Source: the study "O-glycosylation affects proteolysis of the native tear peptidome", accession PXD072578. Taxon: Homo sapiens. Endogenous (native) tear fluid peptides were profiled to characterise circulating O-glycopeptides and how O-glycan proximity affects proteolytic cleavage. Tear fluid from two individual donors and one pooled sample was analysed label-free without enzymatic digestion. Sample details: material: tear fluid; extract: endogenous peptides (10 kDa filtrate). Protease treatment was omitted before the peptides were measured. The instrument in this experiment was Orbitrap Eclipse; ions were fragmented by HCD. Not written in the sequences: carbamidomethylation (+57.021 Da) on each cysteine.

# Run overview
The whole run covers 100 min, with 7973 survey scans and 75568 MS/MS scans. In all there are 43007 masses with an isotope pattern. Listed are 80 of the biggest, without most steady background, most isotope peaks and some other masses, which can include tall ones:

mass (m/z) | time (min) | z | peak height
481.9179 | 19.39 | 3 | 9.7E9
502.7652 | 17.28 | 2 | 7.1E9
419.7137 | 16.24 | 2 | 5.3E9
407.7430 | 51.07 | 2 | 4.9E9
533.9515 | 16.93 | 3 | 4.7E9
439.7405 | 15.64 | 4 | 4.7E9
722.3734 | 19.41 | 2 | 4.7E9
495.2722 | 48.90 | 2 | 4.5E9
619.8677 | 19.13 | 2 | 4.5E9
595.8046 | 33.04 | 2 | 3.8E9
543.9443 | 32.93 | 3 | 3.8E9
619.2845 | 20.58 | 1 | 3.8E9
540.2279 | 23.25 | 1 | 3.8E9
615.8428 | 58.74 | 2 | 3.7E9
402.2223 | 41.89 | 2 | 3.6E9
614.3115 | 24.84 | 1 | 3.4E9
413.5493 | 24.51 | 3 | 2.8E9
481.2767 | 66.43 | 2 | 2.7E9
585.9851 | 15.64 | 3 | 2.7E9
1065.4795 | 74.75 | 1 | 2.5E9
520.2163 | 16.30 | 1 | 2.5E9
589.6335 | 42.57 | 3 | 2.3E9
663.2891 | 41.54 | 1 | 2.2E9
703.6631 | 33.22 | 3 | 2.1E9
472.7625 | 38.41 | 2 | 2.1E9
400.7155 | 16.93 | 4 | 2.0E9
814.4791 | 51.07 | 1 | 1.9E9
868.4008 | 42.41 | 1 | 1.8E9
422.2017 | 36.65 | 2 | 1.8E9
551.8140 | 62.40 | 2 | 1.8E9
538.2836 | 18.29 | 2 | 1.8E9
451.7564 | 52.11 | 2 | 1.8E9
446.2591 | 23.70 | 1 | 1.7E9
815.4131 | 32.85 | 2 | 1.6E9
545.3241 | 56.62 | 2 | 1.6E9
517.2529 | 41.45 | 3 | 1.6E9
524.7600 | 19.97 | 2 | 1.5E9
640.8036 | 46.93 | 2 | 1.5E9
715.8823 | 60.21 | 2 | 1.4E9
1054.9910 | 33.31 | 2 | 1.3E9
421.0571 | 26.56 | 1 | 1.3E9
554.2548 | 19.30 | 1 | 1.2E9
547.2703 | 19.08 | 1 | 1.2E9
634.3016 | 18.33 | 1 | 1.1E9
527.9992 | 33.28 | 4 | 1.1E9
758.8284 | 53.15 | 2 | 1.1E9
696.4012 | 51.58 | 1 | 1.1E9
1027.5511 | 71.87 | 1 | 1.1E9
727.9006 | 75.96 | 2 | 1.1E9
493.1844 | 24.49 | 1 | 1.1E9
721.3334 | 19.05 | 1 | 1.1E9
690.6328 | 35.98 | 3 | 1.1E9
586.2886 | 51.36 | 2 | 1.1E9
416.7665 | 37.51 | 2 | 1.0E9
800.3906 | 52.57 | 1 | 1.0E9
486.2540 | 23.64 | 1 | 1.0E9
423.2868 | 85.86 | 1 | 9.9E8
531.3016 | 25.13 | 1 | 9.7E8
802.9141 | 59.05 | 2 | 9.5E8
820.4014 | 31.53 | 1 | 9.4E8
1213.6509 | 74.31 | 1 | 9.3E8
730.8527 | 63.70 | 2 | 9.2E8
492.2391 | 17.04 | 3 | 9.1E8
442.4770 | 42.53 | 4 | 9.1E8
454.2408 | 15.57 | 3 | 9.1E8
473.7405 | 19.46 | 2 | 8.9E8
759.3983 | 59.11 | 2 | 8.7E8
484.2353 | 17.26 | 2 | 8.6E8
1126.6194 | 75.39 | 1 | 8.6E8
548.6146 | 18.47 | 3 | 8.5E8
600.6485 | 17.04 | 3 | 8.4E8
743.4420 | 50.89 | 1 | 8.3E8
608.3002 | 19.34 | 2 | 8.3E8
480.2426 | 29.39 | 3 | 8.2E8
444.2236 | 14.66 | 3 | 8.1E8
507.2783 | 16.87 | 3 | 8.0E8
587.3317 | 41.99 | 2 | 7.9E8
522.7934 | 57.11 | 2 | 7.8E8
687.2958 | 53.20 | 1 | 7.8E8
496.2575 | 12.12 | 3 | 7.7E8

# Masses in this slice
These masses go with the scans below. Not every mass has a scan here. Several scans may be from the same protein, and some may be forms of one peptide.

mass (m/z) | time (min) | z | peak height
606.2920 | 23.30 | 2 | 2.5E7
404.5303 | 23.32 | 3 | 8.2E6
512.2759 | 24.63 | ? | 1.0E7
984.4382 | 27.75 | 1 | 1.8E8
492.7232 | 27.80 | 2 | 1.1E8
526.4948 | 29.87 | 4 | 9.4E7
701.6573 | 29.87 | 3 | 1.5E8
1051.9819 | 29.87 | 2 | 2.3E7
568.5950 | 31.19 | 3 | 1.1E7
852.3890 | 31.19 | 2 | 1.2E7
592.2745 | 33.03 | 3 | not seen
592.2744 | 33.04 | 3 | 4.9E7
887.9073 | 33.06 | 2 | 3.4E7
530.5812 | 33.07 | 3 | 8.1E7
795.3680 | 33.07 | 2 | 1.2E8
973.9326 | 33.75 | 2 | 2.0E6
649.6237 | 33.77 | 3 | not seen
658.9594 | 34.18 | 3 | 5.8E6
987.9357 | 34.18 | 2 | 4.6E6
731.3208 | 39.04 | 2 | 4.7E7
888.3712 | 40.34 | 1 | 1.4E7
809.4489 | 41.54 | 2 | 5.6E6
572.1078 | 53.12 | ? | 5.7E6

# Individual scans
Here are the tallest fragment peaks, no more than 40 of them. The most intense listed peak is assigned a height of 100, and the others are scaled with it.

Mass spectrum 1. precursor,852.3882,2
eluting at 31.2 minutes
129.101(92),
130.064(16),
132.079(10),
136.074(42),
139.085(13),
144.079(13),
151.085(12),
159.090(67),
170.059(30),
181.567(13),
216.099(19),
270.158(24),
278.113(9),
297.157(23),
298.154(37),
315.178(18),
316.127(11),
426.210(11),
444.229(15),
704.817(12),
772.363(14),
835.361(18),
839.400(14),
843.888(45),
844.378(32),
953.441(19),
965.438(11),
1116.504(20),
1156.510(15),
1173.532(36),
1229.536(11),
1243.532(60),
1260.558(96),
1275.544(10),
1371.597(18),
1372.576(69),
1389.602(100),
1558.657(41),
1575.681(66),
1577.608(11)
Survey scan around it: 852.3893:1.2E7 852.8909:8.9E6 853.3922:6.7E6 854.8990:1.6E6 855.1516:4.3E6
Assignments:
136.074  imm Y
159.090  imm W
216.099  int NT
278.113  y2-H2O+
298.154  b2-NH3+
315.178  b2+
316.127  int WE
426.210  b3-H2O+
444.229  b3+
839.400  y7+
843.888  prec-NH3++
953.441  y8+
1116.504  y9+
1156.510  y10-NH3+
1173.532  y10+
1243.532  y11-NH3+
1260.558  y11+
1371.597  y12-H2O+
1372.576  y12-NH3+
1389.602  y12+
1558.657  y13-NH3+
1575.681  y13+
Leading candidate: KWESGYNTRATNYN
Confidence: 99%

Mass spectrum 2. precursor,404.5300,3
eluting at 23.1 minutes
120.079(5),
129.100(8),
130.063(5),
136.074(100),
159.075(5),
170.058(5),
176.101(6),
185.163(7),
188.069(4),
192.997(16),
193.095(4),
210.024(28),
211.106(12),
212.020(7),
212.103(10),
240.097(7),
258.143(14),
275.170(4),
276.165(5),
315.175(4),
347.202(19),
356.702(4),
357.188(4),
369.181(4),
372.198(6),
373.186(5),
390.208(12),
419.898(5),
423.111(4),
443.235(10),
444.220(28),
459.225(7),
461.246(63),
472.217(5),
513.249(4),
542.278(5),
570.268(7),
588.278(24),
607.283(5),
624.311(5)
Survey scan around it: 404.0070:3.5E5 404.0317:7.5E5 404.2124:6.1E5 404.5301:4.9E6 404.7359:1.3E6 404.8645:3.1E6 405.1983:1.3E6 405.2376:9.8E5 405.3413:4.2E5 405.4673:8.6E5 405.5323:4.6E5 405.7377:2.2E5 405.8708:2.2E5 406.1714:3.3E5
Against scan 1, this peptide measures about 492.19 Da lighter. Shared peaks include scan 1's b3+. Shifted by that mass: scan 1's y7+ to 347.202 (y3+ here), y8+ to 461.246 (y4+ here), y9+ to 624.311 (y5+ here).
Assignments:
136.074  imm Y
347.202  y3+
372.198  int NTR
443.235  y4-H2O+
444.220  b3+
461.246  y4+
513.249  b4-H2O+
570.268  b5-H2O+
588.278  b5+
607.283  y5-NH3+
624.311  y5+
Leading candidate: KWESGYNTRA
Confidence: 90%

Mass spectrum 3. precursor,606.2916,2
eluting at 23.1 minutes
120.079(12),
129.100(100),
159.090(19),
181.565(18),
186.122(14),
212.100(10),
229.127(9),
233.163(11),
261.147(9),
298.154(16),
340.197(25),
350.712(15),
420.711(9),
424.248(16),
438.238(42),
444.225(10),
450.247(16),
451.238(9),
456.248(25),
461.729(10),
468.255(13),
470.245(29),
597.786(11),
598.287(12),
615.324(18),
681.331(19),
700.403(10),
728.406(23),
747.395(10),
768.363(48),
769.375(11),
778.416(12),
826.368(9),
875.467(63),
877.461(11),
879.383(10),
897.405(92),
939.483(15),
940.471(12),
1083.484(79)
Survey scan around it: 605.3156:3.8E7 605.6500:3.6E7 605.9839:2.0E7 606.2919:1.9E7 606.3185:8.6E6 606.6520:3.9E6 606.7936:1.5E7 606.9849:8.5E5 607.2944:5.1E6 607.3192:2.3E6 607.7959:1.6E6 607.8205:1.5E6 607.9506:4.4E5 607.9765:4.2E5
Against scan 1, the neutral mass is about 492.19 Da lighter. The peaks in common include that scan's b3+. Moved by the same mass: scan 1's y10+ to 681.331 (y6+ here), y11+ to 768.363 (y7+ here), y12+ to 897.405 (y8+ here), y13+ to 1083.484 (y9+ here).
Assignments:
159.090  imm W
229.127  y2-NH3+
298.154  b2-NH3+
444.225  b3+
597.786  prec-NH3++
598.287  prec-NH3++ isotope
681.331  y6+
768.363  y7+
897.405  y8+
1083.484  y9+
Leading candidate: KWESGYNTRA
Confidence: 90%

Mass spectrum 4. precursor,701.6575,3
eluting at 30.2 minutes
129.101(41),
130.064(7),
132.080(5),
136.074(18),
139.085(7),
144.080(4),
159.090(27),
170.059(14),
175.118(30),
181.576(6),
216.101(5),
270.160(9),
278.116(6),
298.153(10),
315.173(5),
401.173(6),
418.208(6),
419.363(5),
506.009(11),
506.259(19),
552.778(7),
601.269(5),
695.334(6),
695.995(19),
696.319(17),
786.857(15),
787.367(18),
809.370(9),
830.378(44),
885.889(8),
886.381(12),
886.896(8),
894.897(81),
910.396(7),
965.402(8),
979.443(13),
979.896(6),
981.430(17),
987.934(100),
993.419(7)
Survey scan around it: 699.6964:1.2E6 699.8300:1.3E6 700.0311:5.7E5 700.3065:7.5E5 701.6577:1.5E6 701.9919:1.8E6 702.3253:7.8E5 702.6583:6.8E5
Assignments:
136.074  imm Y
159.090  imm W
175.118  y1+
298.153  b2-NH3+
401.173  y4-NH3+
418.208  y4+
695.995  prec-NH3+++
696.319  b12-NH3++
786.857  y14++
830.378  y15++
885.889  y16-H2O++
886.381  y16-NH3++
894.897  y16++
910.396  y8+
981.430  y9+
987.934  y17++
Leading candidate: KWESGYNTRATNYNAGDR
Confidence: 99%

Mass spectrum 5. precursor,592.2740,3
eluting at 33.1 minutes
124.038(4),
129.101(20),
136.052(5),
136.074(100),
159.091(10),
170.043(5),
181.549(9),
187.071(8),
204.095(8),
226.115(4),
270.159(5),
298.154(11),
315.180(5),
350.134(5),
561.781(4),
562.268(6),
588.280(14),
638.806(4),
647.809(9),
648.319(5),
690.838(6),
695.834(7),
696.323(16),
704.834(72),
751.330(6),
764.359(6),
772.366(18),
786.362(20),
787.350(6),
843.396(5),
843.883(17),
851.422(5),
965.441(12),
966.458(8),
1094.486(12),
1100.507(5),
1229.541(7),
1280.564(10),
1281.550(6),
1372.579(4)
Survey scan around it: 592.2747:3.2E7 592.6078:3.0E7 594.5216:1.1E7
Assignments:
136.074  imm Y
159.091  imm W
187.071  y2-NH3+
204.095  y2+
298.154  b2-NH3+
315.180  b2+
350.134  y3-NH3+
561.781  b9++
588.280  b5+
638.806  b11-H2O++
647.809  b11++
695.834  b12-H2O++
696.323  b12-NH3++
704.834  b12++
751.330  b6+
786.362  b13++
843.396  b14++
Leading candidate: KWESGYNTRATNYNA
Confidence: 99%

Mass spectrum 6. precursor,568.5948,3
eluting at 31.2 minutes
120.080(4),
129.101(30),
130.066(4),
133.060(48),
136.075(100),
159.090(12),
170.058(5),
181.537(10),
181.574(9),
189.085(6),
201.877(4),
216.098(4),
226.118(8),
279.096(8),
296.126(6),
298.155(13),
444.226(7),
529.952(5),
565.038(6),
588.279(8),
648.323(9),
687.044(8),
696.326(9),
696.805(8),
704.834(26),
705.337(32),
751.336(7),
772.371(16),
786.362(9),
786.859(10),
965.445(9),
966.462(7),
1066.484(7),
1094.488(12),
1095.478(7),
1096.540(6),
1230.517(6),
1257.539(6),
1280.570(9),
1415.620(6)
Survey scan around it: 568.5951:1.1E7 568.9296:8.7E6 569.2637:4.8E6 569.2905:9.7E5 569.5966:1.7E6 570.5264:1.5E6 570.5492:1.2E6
Against scan 5, the neutral mass is about 71.04 Da lighter. The peaks in common include scan 5's b5+, b6+, b12++ and b13++. Moved by the same mass: scan 5's y2+ to 133.060 (y1+ here).
Assignments:
133.060  y1+
136.075  imm Y
159.090  imm W
216.098  int NT
279.096  y2-NH3+
296.126  y2+
298.155  b2-NH3+
444.226  b3+
588.279  b5+
696.326  b12-NH3++
704.834  b12++
705.337  b12++ isotope
751.336  b6+
786.362  b13++
786.859  b13++ isotope
Leading candidate: KWESGYNTRATNYN
Confidence: 90%

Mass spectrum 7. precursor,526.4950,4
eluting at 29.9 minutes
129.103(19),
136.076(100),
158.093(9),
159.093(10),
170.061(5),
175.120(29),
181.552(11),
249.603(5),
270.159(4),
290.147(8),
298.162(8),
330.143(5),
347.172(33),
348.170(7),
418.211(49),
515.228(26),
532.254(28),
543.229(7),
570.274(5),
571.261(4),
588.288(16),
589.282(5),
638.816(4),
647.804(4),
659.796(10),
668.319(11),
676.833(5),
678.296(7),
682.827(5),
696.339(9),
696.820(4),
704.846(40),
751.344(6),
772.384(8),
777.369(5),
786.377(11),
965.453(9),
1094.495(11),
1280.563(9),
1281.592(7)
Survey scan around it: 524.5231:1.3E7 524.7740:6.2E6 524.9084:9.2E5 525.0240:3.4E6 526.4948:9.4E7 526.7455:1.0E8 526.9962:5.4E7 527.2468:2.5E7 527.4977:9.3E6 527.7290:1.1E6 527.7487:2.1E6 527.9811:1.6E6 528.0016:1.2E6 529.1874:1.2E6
Relative to scan 5, this peptide measures about 328.15 Da heavier. The peaks in common include that scan's b5+, b6+, b11++, b12++ and b13++. Moved by the same mass: that scan's y2+ to 532.254 (y5+ here).
Assignments:
136.076  imm Y
158.093  b2++
159.093  imm W
175.120  y1+
290.147  y2+
298.162  b2-NH3+
330.143  y3-NH3+
347.172  y3+
348.170  y6++
418.211  y4+
515.228  y5-NH3+
532.254  y5+
570.274  b5-H2O+
571.261  b5-NH3+
588.288  b5+
638.816  b11-H2O++
647.804  b11++
668.319  y12-NH3++
676.833  y12++
678.296  y6-NH3+
696.339  b12-NH3++
704.846  b12++
751.344  b6+
777.369  b13-H2O++
786.377  b13++
Leading candidate: KWESGYNTRATNYNAGDR
Confidence: 99%

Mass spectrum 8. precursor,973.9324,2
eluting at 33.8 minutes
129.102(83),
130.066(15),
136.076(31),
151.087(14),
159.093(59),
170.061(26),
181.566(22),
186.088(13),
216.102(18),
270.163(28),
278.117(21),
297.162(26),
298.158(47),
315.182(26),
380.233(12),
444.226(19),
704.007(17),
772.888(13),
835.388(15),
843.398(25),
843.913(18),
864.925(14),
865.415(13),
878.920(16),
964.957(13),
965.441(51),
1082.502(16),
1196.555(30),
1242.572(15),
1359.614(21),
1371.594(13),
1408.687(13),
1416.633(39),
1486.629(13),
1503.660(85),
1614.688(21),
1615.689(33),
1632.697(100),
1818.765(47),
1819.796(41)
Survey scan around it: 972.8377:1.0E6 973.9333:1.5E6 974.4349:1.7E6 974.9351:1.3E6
Against scan 1, this peptide measures about 243.09 Da heavier. Recurring here: scan 1's b2+ and b3+. Moved by the same mass: that scan's y7+ to 1082.502 (y10+ here), y8+ to 1196.555 (y11+ here), y9+ to 1359.614 (y12+ here), y10+ to 1416.633 (y13+ here), y11+ to 1503.660 (y14+ here).
Assignments:
136.076  imm Y
159.093  imm W
186.088  int NA
216.102  int NT
278.117  int YN
298.158  b2-NH3+
315.182  b2+
444.226  b3+
843.398  b14++
878.920  b15++
964.957  prec-H2O++
965.441  prec-NH3++
1082.502  y10+
1196.555  y11+
1359.614  y12+
1408.687  b12+
1416.633  y13+
1486.629  y14-NH3+
1503.660  y14+
1614.688  y15-H2O+
1615.689  y15-NH3+
1632.697  y15+
1818.765  y16+
Leading candidate: KWESGYNTRATNYNAGD
Confidence: 99%

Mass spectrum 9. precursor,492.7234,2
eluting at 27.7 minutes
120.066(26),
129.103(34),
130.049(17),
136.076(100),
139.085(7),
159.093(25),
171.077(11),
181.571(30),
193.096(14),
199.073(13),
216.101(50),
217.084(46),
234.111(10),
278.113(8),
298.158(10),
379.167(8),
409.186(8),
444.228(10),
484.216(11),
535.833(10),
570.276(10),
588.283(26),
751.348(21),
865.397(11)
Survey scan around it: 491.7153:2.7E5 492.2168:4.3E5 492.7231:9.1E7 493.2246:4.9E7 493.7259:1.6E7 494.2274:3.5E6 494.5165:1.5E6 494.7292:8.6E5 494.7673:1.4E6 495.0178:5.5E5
Compared with scan 2, the neutral mass is about 227.14 Da lighter. Shared peaks include scan 2's b3+ and b5+. Moved by the same mass: that scan's y3+ to 120.066 (y1+ here), y4+ to 234.111 (y2+ here).
Assignments:
120.066  y1+
136.076  imm Y
159.093  imm W
216.101  y2-H2O+
217.084  y2-NH3+
234.111  y2+
298.158  b2-NH3+
379.167  y3-H2O+
444.228  b3+
484.216  prec-NH3++
570.276  b5-H2O+
588.283  b5+
751.348  b6+
865.397  b7+
Leading candidate: KWESGYNT
Confidence: 85%
Runners-up: something unlisted (confidence 15%)

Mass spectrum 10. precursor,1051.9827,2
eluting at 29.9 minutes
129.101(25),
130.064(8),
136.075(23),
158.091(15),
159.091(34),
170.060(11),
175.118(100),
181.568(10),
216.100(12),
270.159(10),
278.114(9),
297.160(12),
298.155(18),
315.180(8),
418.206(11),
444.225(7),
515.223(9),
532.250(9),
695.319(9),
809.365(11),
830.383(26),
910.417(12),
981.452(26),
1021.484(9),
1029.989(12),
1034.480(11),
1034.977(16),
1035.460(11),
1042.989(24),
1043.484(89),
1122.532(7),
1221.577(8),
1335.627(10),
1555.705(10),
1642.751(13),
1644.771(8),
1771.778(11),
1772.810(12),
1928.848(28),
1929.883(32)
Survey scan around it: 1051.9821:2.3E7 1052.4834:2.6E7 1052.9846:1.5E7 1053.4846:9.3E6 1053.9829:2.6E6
The same neutral mass as scan 7, in a different charge state and at about the same time. Shared peaks include scan 7's y1+, y4+ and y5+.
Assignments:
136.075  imm Y
158.091  y1-NH3+
159.091  imm W
175.118  y1+
216.100  int NT
278.114  int YN
298.155  b2-NH3+
315.180  b2+
418.206  y4+
444.225  b3+
515.223  y5-NH3+
532.250  y5+
695.319  y6+
809.365  y7+
830.383  y15++
910.417  y8+
981.452  y9+
1042.989  prec-H2O++
1043.484  prec-NH3++
1122.532  b9+
1221.577  y11-NH3+
1335.627  y12-NH3+
1555.705  y14-NH3+
1642.751  y15-NH3+
1771.778  y16-NH3+
1928.848  b17+
Leading candidate: KWESGYNTRATNYNAGDR
Confidence: 99%

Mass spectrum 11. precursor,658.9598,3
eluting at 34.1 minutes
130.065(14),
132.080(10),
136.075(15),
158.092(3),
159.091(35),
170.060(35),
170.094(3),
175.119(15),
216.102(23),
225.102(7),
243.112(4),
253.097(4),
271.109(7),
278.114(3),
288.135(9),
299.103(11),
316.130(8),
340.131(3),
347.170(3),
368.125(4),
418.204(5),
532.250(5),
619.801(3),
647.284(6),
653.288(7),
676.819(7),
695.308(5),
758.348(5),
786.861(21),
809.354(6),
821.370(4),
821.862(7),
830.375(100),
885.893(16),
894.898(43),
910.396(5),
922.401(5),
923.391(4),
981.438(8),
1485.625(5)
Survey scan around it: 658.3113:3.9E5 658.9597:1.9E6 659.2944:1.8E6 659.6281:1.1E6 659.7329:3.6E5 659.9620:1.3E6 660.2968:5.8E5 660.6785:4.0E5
Relative to scan 4, this peptide measures about 128.09 Da lighter. The peaks in common include scan 4's y1+, y4+, y8+, y9+, y14++, y15++ and y16++.
Assignments:
136.075  imm Y
158.092  y1-NH3+
159.091  imm W
175.119  y1+
278.114  int YN
288.135  a2+
316.130  b2+
347.170  y3+
418.204  y4+
532.250  y5+
619.801  y11++
653.288  prec-NH3+++
676.819  y12++
695.308  y6+
758.348  y13++
786.861  y14++
809.354  y7+
821.370  y15-H2O++
821.862  y15-NH3++
830.375  y15++
885.893  y16-H2O++
894.898  y16++
910.396  y8+
981.438  y9+
Leading candidate: WESGYNTRATNYNAGDR
Confidence: 99%

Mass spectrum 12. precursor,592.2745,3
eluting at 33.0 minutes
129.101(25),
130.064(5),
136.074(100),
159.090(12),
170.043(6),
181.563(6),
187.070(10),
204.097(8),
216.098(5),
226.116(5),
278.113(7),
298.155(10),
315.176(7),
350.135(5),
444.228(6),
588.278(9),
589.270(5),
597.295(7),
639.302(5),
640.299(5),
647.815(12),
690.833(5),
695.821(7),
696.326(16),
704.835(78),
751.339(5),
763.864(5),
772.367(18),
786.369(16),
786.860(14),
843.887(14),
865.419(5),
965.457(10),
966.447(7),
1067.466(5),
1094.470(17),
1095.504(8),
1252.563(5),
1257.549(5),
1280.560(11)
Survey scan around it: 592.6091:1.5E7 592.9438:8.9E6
Same precursor as scan 5 and at about the same time. Shared peaks include scan 5's b2+, b5+, b6+, b11++, b12++, b13++ and y2+.
Assignments:
136.074  imm Y
159.090  imm W
187.070  y2-NH3+
204.097  y2+
216.098  int NT
278.113  int YN
298.155  b2-NH3+
315.176  b2+
350.135  y3-NH3+
444.228  b3+
588.278  b5+
597.295  b10++
639.302  b11-NH3++
647.815  b11++
695.821  b12-H2O++
696.326  b12-NH3++
704.835  b12++
751.339  b6+
786.369  b13++
966.447  b8+
Leading candidate: KWESGYNTRATNYNA
Confidence: 99%

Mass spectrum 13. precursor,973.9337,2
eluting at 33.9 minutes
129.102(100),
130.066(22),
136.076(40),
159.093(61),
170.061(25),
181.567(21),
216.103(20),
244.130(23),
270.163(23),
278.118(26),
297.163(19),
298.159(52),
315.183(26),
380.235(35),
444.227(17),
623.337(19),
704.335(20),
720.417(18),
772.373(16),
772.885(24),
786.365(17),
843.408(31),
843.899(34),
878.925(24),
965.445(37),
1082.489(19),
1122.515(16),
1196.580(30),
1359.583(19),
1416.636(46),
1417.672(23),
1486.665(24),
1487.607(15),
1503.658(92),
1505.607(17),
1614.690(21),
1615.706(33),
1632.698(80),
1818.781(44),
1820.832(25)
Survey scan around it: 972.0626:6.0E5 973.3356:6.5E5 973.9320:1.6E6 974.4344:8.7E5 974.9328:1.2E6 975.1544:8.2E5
The same precursor as scan 8 and at about the same time. Recurring here: scan 8's b2+, b3+, b15++, y10+, y13+, y14+, y15+ and y16+.
Assignments:
136.076  imm Y
159.093  imm W
298.159  b2-NH3+
315.183  b2+
444.227  b3+
786.365  b13++
878.925  b15++
1082.489  y10+
1359.583  y12+
1416.636  y13+
1503.658  y14+
1614.690  y15-H2O+
1615.706  y15-H2O+ isotope
1632.698  y15+
1818.781  y16+
Leading candidate: KWESGYNTRATNYNAGD
Confidence: 99%

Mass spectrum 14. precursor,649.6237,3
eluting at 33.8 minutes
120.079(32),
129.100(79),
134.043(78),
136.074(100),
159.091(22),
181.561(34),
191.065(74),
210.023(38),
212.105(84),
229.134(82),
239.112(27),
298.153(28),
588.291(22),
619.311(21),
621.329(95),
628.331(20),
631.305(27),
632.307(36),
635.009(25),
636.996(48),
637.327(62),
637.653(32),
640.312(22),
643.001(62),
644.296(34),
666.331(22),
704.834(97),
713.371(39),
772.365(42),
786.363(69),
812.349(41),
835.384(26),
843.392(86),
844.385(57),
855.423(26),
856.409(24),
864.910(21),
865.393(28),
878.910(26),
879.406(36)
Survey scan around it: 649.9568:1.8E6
Against scan 7, this peptide measures about 156.10 Da lighter. Shared peaks include that scan's b12++ and b13++. Moved by the same mass: that scan's y2+ to 134.043 (y1+ here), y3+ to 191.065 (y2+ here).
Assignments:
134.043  y1+
136.074  imm Y
159.091  imm W
191.065  y2+
298.153  b2-NH3+
588.291  b10-H2O++
704.834  b12++
786.363  b13++
843.392  b14++
865.393  b7+
878.910  b15++
879.406  b15++ isotope
Leading candidate: KWESGYNTRATNYNAGD
Confidence: 90%

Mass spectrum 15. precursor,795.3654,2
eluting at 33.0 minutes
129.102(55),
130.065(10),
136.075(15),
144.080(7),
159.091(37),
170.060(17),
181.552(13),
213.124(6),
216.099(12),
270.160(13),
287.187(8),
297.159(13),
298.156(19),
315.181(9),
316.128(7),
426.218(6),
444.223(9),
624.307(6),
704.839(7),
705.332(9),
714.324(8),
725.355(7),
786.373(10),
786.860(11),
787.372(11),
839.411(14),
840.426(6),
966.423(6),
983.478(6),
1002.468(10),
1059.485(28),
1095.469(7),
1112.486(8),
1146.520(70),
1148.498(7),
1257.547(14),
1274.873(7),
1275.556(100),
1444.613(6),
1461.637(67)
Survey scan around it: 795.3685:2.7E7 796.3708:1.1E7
Relative to scan 1, the neutral mass is about 114.05 Da lighter. Recurring here: that scan's b2+ and b3+. Shifted by that mass: scan 1's y7+ to 725.355 (y6+ here), y8+ to 839.411 (y7+ here), y9+ to 1002.468 (y8+ here), y10+ to 1059.485 (y9+ here), y11+ to 1146.520 (y10+ here).
Assignments:
136.075  imm Y
159.091  imm W
216.099  int NT
287.187  a2+
298.156  b2-NH3+
315.181  b2+
316.128  int WE
426.218  b3-H2O+
444.223  b3+
624.307  y5+
704.839  b12++
725.355  y6+
786.373  prec-H2O++
786.860  prec-NH3++
839.411  y7+
966.423  b8+
1002.468  y8+
1059.485  y9+
1146.520  y10+
1257.547  y11-H2O+
1275.556  y11+
1444.613  y12-NH3+
1461.637  y12+
Leading candidate: KWESGYNTRATNY
Confidence: 99%

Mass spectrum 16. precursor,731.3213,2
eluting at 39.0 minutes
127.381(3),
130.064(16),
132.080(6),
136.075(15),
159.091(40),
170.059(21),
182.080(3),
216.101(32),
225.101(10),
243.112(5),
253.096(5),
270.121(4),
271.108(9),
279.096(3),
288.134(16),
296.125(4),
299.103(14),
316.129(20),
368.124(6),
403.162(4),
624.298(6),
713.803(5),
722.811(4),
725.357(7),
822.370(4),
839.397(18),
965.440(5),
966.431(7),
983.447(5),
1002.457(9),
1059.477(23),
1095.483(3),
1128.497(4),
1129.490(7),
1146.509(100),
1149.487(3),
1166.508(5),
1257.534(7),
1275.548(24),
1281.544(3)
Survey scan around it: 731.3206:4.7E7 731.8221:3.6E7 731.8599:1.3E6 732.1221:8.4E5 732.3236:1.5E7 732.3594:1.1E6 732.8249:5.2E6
Against scan 15, this peptide measures about 128.09 Da lighter. Shared peaks include that scan's y5+, y6+, y7+, y8+, y9+, y10+ and y11+. Moved by the same mass: scan 15's b3+ to 316.129 (b2+ here).
Assignments:
136.075  imm Y
159.091  imm W
182.080  y1+
279.096  y2-NH3+
288.134  a2+
296.125  y2+
316.129  b2+
403.162  b3+
624.298  y5+
722.811  prec-NH3++
725.357  y6+
822.370  y7-NH3+
839.397  y7+
1002.457  y8+
1059.477  y9+
1128.497  y10-H2O+
1129.490  y10-NH3+
1146.509  y10+
1149.487  b10-NH3+
1166.508  b10+
1257.534  y11-H2O+
1275.548  y11+
Leading candidate: WESGYNTRATNY
Confidence: 99%

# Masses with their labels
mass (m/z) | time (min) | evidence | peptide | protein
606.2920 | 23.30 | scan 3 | KWESGYNTRA | LYZ
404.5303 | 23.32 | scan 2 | KWESGYNTRA | LYZ
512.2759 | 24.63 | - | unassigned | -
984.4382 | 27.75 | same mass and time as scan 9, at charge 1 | KWESGYNT | LYZ
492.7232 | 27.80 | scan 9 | KWESGYNT | LYZ
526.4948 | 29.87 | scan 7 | KWESGYNTRATNYNAGDR | LYZ
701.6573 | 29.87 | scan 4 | KWESGYNTRATNYNAGDR | LYZ
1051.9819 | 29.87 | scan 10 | KWESGYNTRATNYNAGDR | LYZ
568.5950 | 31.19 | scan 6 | KWESGYNTRATNYN | LYZ
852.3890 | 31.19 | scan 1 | KWESGYNTRATNYN | LYZ
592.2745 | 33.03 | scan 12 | KWESGYNTRATNYNA | LYZ
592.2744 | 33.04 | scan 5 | KWESGYNTRATNYNA | LYZ
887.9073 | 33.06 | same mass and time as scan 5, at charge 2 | KWESGYNTRATNYNA | LYZ
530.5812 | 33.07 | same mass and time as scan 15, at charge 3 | KWESGYNTRATNY | LYZ
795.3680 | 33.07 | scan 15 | KWESGYNTRATNY | LYZ
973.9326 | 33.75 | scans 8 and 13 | KWESGYNTRATNYNAGD | LYZ
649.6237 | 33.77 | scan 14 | KWESGYNTRATNYNAGD | LYZ
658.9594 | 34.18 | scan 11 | WESGYNTRATNYNAGDR | LYZ
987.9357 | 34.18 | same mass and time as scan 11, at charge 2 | WESGYNTRATNYNAGDR | LYZ
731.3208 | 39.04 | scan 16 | WESGYNTRATNY | LYZ
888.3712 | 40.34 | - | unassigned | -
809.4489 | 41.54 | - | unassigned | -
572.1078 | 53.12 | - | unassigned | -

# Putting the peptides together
- Scans 1, 2, 3, 4, 5, 6, 7, 8, 9, 10, 11, 12, 13, 14, 15 and 16: 9 peptides of Lysozyme C (LYZ, P61626). These scans cover residues 51-68 of its 148 residues.